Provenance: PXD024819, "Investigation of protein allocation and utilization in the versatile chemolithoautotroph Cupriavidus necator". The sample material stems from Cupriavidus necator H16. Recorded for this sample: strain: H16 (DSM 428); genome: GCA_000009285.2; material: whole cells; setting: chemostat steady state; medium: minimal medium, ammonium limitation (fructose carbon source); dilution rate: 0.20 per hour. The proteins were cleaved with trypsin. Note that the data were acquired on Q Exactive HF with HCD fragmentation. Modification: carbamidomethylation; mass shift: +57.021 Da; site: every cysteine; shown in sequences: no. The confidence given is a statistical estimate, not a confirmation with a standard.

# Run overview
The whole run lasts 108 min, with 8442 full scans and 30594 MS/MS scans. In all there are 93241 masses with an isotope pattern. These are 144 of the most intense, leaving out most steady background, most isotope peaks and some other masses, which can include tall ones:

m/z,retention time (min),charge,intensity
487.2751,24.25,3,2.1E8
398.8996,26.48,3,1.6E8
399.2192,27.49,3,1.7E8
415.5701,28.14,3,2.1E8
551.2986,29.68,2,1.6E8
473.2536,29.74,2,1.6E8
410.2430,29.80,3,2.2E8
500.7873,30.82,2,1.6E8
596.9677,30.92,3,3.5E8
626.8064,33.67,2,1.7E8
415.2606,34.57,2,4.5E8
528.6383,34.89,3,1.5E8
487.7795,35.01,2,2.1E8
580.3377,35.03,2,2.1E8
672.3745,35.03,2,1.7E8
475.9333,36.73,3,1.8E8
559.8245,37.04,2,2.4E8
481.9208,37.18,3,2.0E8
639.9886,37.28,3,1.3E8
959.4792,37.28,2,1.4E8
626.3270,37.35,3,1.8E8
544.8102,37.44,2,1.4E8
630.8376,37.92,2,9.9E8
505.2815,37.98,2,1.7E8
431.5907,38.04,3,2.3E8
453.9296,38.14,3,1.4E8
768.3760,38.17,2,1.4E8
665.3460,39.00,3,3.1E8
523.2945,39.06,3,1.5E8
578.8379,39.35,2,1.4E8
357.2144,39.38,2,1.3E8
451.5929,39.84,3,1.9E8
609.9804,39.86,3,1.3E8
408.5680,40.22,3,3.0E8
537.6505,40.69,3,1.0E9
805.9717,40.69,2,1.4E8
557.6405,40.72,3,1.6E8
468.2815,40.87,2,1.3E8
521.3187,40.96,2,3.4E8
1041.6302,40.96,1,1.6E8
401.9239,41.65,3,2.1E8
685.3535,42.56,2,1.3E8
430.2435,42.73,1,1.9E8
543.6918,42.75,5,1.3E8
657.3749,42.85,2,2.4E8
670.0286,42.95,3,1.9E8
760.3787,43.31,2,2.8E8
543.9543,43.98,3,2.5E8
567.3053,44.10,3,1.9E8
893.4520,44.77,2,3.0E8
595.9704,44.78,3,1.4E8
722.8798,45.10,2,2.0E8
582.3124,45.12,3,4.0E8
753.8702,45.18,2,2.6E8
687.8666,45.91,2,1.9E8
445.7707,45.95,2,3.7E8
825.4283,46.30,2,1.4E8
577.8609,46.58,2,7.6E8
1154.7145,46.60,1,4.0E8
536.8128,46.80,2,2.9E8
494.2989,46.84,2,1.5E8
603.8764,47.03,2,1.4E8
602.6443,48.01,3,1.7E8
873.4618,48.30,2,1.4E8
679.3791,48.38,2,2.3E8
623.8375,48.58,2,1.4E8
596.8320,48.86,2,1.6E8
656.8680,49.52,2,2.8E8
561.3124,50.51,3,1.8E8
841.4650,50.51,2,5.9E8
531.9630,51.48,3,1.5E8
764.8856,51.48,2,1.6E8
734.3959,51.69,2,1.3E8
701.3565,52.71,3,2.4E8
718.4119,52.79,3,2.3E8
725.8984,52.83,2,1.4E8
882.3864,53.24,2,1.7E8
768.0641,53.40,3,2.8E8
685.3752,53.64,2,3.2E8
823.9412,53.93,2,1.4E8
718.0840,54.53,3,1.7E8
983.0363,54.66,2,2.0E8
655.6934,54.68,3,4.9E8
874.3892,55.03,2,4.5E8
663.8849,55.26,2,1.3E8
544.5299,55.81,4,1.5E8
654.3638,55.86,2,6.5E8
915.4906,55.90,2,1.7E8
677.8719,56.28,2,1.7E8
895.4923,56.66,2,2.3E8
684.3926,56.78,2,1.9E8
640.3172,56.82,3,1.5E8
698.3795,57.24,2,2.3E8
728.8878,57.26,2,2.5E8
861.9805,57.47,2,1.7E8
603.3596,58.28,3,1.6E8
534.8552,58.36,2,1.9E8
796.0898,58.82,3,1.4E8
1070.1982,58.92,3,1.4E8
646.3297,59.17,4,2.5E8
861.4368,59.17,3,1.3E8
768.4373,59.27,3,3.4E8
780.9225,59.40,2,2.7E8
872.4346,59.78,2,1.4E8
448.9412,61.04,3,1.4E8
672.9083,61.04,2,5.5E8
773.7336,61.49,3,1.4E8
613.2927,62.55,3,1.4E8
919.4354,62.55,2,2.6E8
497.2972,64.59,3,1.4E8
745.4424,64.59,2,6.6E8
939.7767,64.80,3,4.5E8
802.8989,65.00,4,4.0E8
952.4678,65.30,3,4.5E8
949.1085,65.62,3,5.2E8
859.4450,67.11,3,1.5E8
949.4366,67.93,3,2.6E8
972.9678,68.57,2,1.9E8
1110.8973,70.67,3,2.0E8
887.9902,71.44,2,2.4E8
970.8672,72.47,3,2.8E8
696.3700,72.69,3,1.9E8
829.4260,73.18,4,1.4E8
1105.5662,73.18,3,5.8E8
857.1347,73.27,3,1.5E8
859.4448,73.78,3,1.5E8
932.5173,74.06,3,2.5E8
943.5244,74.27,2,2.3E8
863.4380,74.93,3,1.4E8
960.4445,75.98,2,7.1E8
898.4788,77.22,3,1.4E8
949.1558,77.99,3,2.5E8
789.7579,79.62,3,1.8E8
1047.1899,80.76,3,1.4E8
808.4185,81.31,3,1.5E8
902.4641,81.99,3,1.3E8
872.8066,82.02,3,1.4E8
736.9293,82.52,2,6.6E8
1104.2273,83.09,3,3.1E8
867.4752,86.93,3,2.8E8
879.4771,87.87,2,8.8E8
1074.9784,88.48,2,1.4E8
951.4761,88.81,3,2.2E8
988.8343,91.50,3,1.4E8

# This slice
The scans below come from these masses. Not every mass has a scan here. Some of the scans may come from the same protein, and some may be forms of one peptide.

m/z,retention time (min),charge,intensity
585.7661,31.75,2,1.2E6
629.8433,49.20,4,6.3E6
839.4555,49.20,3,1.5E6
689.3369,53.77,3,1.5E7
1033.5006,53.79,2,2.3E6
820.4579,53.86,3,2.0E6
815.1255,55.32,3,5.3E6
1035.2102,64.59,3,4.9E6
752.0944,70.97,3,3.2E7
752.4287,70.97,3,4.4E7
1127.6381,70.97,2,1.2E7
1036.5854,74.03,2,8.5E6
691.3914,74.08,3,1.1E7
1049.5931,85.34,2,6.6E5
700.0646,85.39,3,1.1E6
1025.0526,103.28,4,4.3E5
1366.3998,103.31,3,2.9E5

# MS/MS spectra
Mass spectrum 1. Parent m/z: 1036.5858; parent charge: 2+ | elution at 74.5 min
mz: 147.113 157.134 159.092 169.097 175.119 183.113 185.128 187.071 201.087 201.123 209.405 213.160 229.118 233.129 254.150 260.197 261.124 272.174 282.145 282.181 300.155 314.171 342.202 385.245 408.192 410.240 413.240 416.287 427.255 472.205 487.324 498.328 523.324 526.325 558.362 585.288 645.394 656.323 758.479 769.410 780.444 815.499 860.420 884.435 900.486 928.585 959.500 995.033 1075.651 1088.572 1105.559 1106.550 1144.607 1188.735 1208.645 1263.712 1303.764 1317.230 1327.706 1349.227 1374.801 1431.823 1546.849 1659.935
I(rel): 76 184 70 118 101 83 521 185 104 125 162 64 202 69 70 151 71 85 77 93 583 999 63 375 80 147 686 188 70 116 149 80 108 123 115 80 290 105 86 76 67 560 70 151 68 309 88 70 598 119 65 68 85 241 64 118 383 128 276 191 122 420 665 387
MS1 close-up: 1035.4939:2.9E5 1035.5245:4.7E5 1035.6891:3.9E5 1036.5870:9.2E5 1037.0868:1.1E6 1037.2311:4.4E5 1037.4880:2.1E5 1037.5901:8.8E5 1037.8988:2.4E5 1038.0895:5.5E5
Possible sequences:
1) LAEVIDGADIFLGLSAAGVLK | near certain
Fragment assignments:
147.113  y1
157.134  a2
183.113  int. LS-H2O
185.128  b2
187.071  int. AD
201.087  int. AE
201.123  int. LS
213.160  int. VI
229.118  int. EV
260.197  y2
282.145  int. AEV-H2O
300.155  int. AEV
314.171  b3
342.202  int. EVI
385.245  a4
413.240  b4
416.287  y4
487.324  y5
498.328  a5
526.325  b5
558.362  y6
645.394  y7
758.479  y8
769.410  b8
815.499  y9
884.435  b9
928.585  y10
1075.651  y11
1188.735  y12
1303.764  y13
1374.801  y14
1431.823  y15
1546.849  y16
1659.935  y17

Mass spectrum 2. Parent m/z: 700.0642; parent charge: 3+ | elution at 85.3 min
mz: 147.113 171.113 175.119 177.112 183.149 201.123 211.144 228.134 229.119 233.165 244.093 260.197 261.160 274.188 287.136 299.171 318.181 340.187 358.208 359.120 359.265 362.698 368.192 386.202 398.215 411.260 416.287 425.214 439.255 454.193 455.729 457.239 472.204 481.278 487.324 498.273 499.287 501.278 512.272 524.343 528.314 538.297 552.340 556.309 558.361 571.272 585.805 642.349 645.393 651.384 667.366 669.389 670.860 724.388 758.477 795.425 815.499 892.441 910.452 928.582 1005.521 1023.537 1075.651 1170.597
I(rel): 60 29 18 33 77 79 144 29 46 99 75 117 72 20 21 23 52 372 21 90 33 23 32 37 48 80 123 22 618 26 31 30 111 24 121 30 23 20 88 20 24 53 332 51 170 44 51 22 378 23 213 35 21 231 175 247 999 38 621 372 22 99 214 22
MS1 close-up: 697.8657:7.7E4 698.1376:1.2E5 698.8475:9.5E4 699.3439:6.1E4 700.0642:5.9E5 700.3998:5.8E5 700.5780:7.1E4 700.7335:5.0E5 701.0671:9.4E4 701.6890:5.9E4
Relative to scan 1, this peptide measures about 26.01 Da heavier. The peaks in common include scan 1's y4, y5, y6, y7, y8, y9, y10 and y11. Moved by the same mass: that scan's b2 to 211.144, b3 to 340.187, b4 to 439.255, b5 to 552.340, b8 to 795.425.
Possible sequences:
1) [Delta:H(2)C(2)]-LAEVIDGADIFLGLSAAGVLK | very likely
Fragment assignments:
147.113  y1
171.113  int. LG
183.149  a2
201.123  int. LS
211.144  b2
228.134  int. AGV
229.119  int. EV
233.165  int. IF-CO
244.093  int. DGA
260.197  y2
261.160  int. IF
287.136  int. SAAG
299.171  int. AAGV
318.181  int. FLG
340.187  b3
359.120  int. DGAD
359.265  y3
411.260  a4
416.287  y4
439.255  b4
487.324  y5
524.343  a5
552.340  b5
558.361  y6
645.393  y7
667.366  b6
724.388  b7
758.477  y8
795.425  b8
815.499  y9
892.441  b9-H2O
910.452  b9
928.582  y10
1005.521  b10-H2O
1023.537  b10
1075.651  y11
1170.597  b11

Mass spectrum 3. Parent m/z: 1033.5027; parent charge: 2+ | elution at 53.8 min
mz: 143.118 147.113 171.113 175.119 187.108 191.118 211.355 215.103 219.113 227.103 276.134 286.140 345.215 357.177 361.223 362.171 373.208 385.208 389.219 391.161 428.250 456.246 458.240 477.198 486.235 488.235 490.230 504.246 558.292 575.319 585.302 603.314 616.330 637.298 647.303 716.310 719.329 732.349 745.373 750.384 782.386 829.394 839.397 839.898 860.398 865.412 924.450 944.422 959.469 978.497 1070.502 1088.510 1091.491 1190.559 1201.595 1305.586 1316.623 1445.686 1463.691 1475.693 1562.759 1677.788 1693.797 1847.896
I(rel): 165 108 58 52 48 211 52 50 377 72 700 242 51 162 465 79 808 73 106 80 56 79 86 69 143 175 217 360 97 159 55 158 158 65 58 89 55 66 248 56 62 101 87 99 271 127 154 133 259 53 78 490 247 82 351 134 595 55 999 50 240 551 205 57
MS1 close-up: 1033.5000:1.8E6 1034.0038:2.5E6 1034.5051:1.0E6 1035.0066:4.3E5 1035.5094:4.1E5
Possible sequences:
1) FAGIDVFDIEVDEKDPEK | near certain
Fragment assignments:
143.118  int. GI-CO
147.113  y1
171.113  int. GI
187.108  int. DV-CO
191.118  a2
215.103  int. DV
219.113  b2
227.103  int. PE
276.134  b3
286.140  int. GID
357.177  int. AGID
361.223  a4
362.171  int. DVF
373.208  y3
385.208  int. GIDV
389.219  b4
477.198  int. DVFD
486.235  b5-H2O
488.235  y4
504.246  b5
575.319  a6
585.302  b6-H2O
603.314  b6
616.330  y5
732.349  y12++
745.373  y6
750.384  b7
839.397  y14++
839.898  y14++ 13C
860.398  y7
865.412  b8
924.450  y16++
959.469  y8
978.497  b9
1070.502  y9-H2O
1088.510  y9
1201.595  y10
1316.623  y11
1445.686  y12-H2O
1463.691  y12
1562.759  y13
1677.788  y14
1693.797  b15
1847.896  y16

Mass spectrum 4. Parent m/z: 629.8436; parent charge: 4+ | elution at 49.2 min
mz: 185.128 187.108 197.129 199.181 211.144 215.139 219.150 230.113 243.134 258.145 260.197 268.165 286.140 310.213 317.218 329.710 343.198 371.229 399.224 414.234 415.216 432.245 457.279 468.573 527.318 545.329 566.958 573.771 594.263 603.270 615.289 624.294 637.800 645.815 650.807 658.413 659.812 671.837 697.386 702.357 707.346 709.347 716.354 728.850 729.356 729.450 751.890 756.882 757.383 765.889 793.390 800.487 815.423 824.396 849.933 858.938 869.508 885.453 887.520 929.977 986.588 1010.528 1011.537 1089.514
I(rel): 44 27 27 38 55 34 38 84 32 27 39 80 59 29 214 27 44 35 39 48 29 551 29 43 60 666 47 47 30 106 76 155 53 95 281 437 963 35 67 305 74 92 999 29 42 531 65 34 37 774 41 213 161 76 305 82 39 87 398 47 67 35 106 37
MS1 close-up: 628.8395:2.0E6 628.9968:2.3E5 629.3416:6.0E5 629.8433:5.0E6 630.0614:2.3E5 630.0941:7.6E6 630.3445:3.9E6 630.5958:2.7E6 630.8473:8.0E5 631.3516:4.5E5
Possible sequences:
1) IPVFHDDQHGTAIVVSAAIIN[Deamidated]GLK | near certain
Fragment assignments:
185.128  int. AI
187.108  int. VS
197.129  int. PV
211.144  b2
230.113  int. GTA
258.145  int. VSA
260.197  y2
286.140  int. IN[Deamidated]G
310.213  b3
317.218  y3
329.710  y6++
343.198  int. GTAI
399.224  int. IIN[Deamidated]G
414.234  y4-H2O
415.216  y4-NH3
432.245  y4
457.279  b4
545.329  y5
573.771  b10++
615.289  b11-H2O++
624.294  b11++
650.807  b12-H2O++
658.413  y6
659.812  b12++
707.346  b13-H2O++
716.354  b13++
729.450  y7
756.882  b14-H2O++
757.383  b14-NH3++
765.889  b14++
800.487  y8
815.423  b15++
824.396  b7
849.933  b16-H2O++
858.938  b16++
869.508  y9-H2O
885.453  b17-H2O++
887.520  y9
929.977  b18++
986.588  y10
1089.514  b9

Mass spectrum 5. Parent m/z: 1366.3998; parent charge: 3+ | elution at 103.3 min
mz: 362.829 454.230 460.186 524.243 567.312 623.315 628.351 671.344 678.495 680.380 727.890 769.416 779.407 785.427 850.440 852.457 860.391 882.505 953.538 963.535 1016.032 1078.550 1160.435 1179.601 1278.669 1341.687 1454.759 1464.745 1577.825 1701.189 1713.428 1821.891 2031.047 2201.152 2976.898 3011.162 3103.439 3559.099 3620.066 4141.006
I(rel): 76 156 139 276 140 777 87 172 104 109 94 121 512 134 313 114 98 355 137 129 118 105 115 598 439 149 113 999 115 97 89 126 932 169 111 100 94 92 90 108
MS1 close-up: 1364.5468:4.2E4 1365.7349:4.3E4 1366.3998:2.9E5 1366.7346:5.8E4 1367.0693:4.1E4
Possible sequences:
1) LVASGAGAAALACLDLLVDIGLPIENIWVTDLAGVVYEGR with an M+2 precursor | very likely
Fragment assignments:
454.230  int. PIEN
460.186  int. ACLD
524.243  y4
567.312  int. PIENI
623.315  y5
680.380  b9-H2O
769.416  b10
779.407  y7
850.440  y8
882.505  b11
953.538  b12
963.535  y9
1016.032  y18++
1078.550  y10
1179.601  y11
1278.669  y12
1341.687  b15
1454.759  b16
1464.745  y13
1577.825  y14
2031.047  y18
2201.152  y20

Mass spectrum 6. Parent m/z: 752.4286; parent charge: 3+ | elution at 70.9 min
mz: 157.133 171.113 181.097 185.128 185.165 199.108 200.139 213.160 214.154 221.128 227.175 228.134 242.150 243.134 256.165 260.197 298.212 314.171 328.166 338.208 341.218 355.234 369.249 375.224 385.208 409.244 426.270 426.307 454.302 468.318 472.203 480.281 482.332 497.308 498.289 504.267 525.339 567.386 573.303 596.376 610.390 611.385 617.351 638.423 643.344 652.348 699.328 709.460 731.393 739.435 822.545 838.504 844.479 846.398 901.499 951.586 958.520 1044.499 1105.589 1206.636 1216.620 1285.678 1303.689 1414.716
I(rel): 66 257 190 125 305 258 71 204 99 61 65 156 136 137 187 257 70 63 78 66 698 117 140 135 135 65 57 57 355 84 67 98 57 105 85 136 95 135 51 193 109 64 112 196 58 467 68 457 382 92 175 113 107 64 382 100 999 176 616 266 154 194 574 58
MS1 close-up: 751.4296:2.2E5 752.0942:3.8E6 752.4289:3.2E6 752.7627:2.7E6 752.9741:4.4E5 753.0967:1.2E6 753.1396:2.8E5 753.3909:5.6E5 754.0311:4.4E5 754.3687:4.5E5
Possible sequences:
1) LVQIIAALEPTFGGINLEDIK with an M+1 precursor | near certain
Fragment assignments:
157.133  int. IA-CO
171.113  int. GI
181.097  int. PT-H2O
185.128  int. IA
185.165  a2
199.108  int. PT
200.139  int. VQ-CO
213.160  b2
214.154  int. QI-CO
227.175  int. II
228.134  int. VQ
242.150  int. QI
243.134  int. LE
256.165  int. IAA
260.197  y2
298.212  int. IIA
314.171  int. ALE
341.218  b3
355.234  int. QII
369.249  int. IIAA
375.224  y3
385.208  int. AALE
426.270  int. QIIA
426.307  a4
454.302  b4
472.203  int. NLED
504.267  y4
567.386  b5
573.303  int. PTFGGI
617.351  y5
638.423  b6
643.344  y12-H2O++
652.348  y12++
709.460  b7
731.393  y6
822.545  b8
844.479  y7
901.499  y8
951.586  b9
958.520  y9
1105.589  y10
1206.636  y11
1285.678  y12-H2O
1303.689  y12
1414.716  y13-H2O

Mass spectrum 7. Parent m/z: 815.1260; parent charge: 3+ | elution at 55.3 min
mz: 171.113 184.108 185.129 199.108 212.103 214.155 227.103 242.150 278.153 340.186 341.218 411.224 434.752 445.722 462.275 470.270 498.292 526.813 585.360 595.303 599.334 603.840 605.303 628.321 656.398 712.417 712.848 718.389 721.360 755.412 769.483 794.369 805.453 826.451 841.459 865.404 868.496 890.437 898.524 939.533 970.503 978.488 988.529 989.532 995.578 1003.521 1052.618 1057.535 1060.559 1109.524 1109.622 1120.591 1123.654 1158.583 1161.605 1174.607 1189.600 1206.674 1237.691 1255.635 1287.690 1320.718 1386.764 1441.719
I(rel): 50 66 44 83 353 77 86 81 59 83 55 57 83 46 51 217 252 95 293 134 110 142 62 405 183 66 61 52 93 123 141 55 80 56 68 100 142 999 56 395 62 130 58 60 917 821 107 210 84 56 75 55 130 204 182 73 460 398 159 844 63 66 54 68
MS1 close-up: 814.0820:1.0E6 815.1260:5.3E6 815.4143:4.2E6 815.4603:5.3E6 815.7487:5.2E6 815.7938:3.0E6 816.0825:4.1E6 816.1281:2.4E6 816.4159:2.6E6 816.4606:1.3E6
Possible sequences:
1) MADKPLVLALANPNPEIAPELVK | near certain
Fragment assignments:
340.186  int. PEI
411.224  int. PEIA
434.752  b8++
470.270  b9++
498.292  y9++
526.813  b10++
585.360  y5
603.840  y11++
656.398  y6
755.412  b7
769.483  y7
868.496  b8
898.524  y8
939.533  b9
995.578  y9
1052.618  b10
1109.622  y10
1123.654  b11
1206.674  y11
1237.691  b12
1320.718  y12
Probably co-isolated: GRDIYLGDIWPTSEEIHALMK (3+), giving y2 278.153, y4 462.275, y5 599.334, b5 605.303, y6 712.417, b6 718.389, y7 841.459, b8 890.437, y8 970.503, b9 1003.521, y9 1057.535, y10 1158.583, b10 1189.600, y11 1255.635, y12 1441.719

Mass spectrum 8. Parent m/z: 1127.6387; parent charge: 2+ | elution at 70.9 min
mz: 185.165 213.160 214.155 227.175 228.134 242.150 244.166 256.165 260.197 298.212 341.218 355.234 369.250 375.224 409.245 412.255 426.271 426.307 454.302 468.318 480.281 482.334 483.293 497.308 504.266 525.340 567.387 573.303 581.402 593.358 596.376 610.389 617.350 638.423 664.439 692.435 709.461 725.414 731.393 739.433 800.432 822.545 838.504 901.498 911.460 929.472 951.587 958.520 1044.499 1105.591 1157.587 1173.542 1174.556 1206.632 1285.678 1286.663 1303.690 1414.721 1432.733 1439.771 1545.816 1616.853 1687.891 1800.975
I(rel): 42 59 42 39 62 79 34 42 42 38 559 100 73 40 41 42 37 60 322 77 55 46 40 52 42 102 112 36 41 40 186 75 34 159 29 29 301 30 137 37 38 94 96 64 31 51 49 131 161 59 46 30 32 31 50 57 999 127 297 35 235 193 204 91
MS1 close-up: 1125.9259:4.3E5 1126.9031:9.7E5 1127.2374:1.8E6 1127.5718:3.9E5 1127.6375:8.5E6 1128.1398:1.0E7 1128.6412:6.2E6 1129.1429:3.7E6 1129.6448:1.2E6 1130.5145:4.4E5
Possible sequences:
1) LVQIIAALEPTFGGINLEDIK | near certain
Fragment assignments:
185.165  a2
213.160  b2
214.155  int. QI-CO
227.175  int. II
228.134  int. VQ
242.150  int. QI
256.165  int. IAA
260.197  y2
298.212  int. IIA
341.218  b3
355.234  int. QII
369.250  int. IIAA
375.224  y3
426.271  int. QIIA
426.307  a4
454.302  b4
504.266  y4
567.387  b5
573.303  int. PTFGGI
617.350  y5
638.423  b6
692.435  b7-NH3
709.461  b7
731.393  y6
822.545  b8
901.498  y8
951.587  b9
958.520  y9
1105.591  y10
1206.632  y11
1285.678  y12-H2O
1286.663  y12-NH3
1303.690  y12
1414.721  y13-H2O
1432.733  y13
1545.816  y14
1616.853  y15
1687.891  y16
1800.975  y17

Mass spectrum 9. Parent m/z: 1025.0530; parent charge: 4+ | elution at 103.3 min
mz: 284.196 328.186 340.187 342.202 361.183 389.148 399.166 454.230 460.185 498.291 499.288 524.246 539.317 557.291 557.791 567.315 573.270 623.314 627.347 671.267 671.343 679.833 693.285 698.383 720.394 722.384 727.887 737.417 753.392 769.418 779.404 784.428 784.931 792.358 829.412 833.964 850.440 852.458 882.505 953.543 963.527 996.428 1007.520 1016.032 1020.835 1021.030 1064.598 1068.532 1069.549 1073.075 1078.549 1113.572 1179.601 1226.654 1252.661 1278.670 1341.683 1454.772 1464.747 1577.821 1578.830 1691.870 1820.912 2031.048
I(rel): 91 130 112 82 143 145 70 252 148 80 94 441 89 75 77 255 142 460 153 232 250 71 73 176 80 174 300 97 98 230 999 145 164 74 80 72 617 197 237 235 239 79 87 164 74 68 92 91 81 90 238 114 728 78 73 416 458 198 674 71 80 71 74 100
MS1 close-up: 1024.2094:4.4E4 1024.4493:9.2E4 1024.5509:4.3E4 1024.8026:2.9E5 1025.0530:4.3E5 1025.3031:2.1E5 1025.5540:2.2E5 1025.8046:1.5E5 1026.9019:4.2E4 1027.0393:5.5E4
Possible sequences:
1) LVASGAGAAALACLDLLVDIGLPIENIWVTDLAGVVYEGR with an M+2 precursor | near certain
Fragment assignments:
284.196  b3
328.186  int. LVD
340.187  int. PIE
342.202  int. LDL
361.183  y3
389.148  int. CLD
454.230  int. PIEN
460.185  int. ACLD
499.288  b6
524.246  y4
567.315  int. PIENI
623.314  y5
627.347  b8
698.383  b9
722.384  y6
753.392  int. PIENIW
769.418  b10
779.404  y7
850.440  y8
882.505  b11
953.543  b12
963.527  y9
1007.520  y18-NH3++
1016.032  y18++
1078.549  y10
1113.572  b13
1179.601  y11
1226.654  b14
1278.670  y12
1341.683  b15
1454.772  b16
1464.747  y13
1577.821  y14
1578.830  y14 13C
1691.870  y15
1820.912  y16
2031.048  y18

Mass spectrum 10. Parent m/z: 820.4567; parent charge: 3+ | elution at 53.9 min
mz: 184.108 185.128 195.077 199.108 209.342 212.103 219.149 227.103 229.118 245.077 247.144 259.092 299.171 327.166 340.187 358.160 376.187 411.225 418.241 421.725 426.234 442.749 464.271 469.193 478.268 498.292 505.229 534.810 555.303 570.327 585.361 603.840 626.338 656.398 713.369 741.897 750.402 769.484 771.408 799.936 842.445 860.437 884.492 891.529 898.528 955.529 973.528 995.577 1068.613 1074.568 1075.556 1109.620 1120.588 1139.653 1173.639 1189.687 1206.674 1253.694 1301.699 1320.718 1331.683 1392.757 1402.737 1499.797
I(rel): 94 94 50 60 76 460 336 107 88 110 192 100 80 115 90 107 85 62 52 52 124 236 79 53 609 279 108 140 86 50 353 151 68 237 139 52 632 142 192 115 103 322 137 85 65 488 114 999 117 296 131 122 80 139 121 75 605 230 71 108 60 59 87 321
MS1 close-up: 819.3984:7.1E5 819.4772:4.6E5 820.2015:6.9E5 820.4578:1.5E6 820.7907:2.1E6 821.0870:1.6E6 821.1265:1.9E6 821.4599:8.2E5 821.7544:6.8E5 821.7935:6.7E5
Against scan 7, this peptide measures about 15.99 Da heavier. The peaks in common include that scan's y7, y8, y9, y9++, y10, y11, y11++ and y12. Shifted by that mass, divided by the ion's charge: that scan's b7 to 771.408, b8 to 884.492, b8++ to 442.749, b9 to 955.529, b9++ to 478.268.
Possible sequences:
1) M[Oxidation]ADKPLVLALANPNPEIAPELVK | near certain
Fragment assignments:
184.108  int. NP-CO
185.128  int. LA
199.108  int. PE-CO
212.103  int. NP
227.103  int. PE
299.171  int. LAN
340.187  int. PEI
411.225  int. PEIA
442.749  b8++
478.268  b9++
498.292  y9++
534.810  b10++
570.327  b11++
585.361  y5
603.840  y11++
656.398  y6
769.484  y7
771.408  b7
884.492  b8
891.529  b9-CH4SO
898.528  y8
955.529  b9
995.577  y9
1068.613  b10
1109.620  y10
1139.653  b11
1189.687  b12-CH4SO
1206.674  y11
1253.694  b12
1320.718  y12
Probably co-isolated: FVEELDEVPTGAVTIFSAHGVSR (3+), giving b2 247.144, b3 376.187, y4 418.241, b4 505.229, y5 555.303, y6 626.338, y7 713.369, y8 860.437, y9 973.528, y10 1074.568, y11 1173.639, y13 1301.699, y14 1402.737, y15 1499.797

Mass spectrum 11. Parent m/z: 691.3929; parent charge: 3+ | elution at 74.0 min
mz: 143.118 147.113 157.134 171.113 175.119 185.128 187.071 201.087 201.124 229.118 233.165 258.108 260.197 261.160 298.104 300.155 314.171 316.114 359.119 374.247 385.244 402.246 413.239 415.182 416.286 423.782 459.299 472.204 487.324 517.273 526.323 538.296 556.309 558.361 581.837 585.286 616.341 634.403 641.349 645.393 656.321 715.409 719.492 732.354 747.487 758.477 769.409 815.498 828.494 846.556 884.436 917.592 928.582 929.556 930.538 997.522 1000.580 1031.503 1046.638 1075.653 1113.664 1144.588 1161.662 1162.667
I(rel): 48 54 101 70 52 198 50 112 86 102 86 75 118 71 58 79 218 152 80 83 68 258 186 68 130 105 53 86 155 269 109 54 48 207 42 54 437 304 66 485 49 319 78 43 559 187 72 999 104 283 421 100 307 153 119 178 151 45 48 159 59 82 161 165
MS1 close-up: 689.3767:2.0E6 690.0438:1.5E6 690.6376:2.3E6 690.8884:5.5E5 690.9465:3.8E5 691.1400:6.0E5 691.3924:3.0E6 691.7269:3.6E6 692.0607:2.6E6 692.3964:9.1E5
Same neutral mass as scan 1, in a different charge state. Recurring here: scan 1's y4, y5, y6, y7, y8, y9, y10 and y11.
Possible sequences:
1) LAEVIDGADIFLGLSAAGVLK | near certain
Fragment assignments:
143.118  int. LG-CO
147.113  y1
157.134  a2
171.113  int. LG
185.128  b2
187.071  int. AD
201.087  int. AE
201.124  int. LS
229.118  int. EV
233.165  int. IF-CO
260.197  y2
261.160  int. IF
300.155  int. AEV
314.171  b3
359.119  int. DGAD
374.247  int. IFL
385.244  a4
413.239  b4
416.286  y4
487.324  y5
526.323  b5
558.361  y6
641.349  b6
645.393  y7
758.477  y8
769.409  b8
815.498  y9
884.436  b9
928.582  y10
997.522  b10
1075.653  y11
1144.588  b11

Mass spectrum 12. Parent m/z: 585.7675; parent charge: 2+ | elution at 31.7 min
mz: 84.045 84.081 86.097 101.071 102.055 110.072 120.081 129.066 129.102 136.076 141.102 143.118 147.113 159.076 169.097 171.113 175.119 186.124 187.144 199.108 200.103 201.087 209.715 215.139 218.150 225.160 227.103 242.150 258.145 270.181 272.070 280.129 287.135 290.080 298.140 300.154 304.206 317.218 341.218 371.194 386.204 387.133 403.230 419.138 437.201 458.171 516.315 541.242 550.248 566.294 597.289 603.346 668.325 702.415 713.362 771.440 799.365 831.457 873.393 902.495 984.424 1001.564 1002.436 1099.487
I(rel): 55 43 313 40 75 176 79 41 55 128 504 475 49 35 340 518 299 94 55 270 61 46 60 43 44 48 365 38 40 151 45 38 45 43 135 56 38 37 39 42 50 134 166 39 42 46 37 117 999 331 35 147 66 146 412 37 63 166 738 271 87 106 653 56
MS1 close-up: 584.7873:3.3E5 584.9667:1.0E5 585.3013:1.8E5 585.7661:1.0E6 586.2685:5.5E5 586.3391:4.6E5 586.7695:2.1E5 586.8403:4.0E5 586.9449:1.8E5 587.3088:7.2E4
Possible sequences:
1) APECFYVER | near certain
Fragment assignments:
84.045  imm(E-H2O)
102.055  imm(E)
120.081  imm(F)
136.076  imm(Y)
141.102  a2
169.097  b2
175.119  y1
199.108  int. PE-CO
227.103  int. PE
272.070  int. EC-H2O
280.129  b3-H2O
287.135  y2-NH3
290.080  int. EC
298.140  b3
386.204  y3-NH3
387.133  int. PEC
403.230  y3
437.201  y6++
458.171  b4
541.242  y8-H2O++
550.248  y8++
566.294  y4
713.362  y5
873.393  y6
984.424  y7-H2O
1002.436  y7
1099.487  y8

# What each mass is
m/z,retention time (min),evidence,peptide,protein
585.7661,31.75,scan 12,APECFYVER,maeA
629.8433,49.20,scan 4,IPVFHDDQHGTAIVVSAAIIN[Deamidated]GLK,maeA
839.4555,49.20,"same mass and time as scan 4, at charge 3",IPVFHDDQHGTAIVVSAAIIN[Deamidated]GLK,maeA
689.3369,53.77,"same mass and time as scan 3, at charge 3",FAGIDVFDIEVDEKDPEK,maeA
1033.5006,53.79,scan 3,FAGIDVFDIEVDEKDPEK,maeA
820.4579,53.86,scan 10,M[Oxidation]ADKPLVLALANPNPEIAPELVK,maeA
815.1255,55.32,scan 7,MADKPLVLALANPNPEIAPELVK,maeA
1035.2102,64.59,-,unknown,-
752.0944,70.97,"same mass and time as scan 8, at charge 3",LVQIIAALEPTFGGINLEDIK,maeA
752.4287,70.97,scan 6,LVQIIAALEPTFGGINLEDIK with an M+1 precursor,maeA
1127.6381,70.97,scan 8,LVQIIAALEPTFGGINLEDIK,maeA
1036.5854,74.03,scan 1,LAEVIDGADIFLGLSAAGVLK,maeA
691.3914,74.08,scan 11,LAEVIDGADIFLGLSAAGVLK,maeA
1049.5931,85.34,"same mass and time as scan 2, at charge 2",[Delta:H(2)C(2)]-LAEVIDGADIFLGLSAAGVLK,maeA
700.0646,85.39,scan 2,[Delta:H(2)C(2)]-LAEVIDGADIFLGLSAAGVLK,maeA
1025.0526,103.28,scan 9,LVASGAGAAALACLDLLVDIGLPIENIWVTDLAGVVYEGR with an M+2 precursor,maeA
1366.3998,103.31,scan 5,LVASGAGAAALACLDLLVDIGLPIENIWVTDLAGVVYEGR with an M+2 precursor,maeA

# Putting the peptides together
- Scans 1, 2, 3, 4, 5, 6, 7, 8, 9, 10, 11 and 12: 7 peptides of Malic enzyme (NAD-binding) (maeA, Q0K6Z3). These scans cover residues 117-164, 172-195, 206-245, 265-285 and 292-314 of its 774 residues.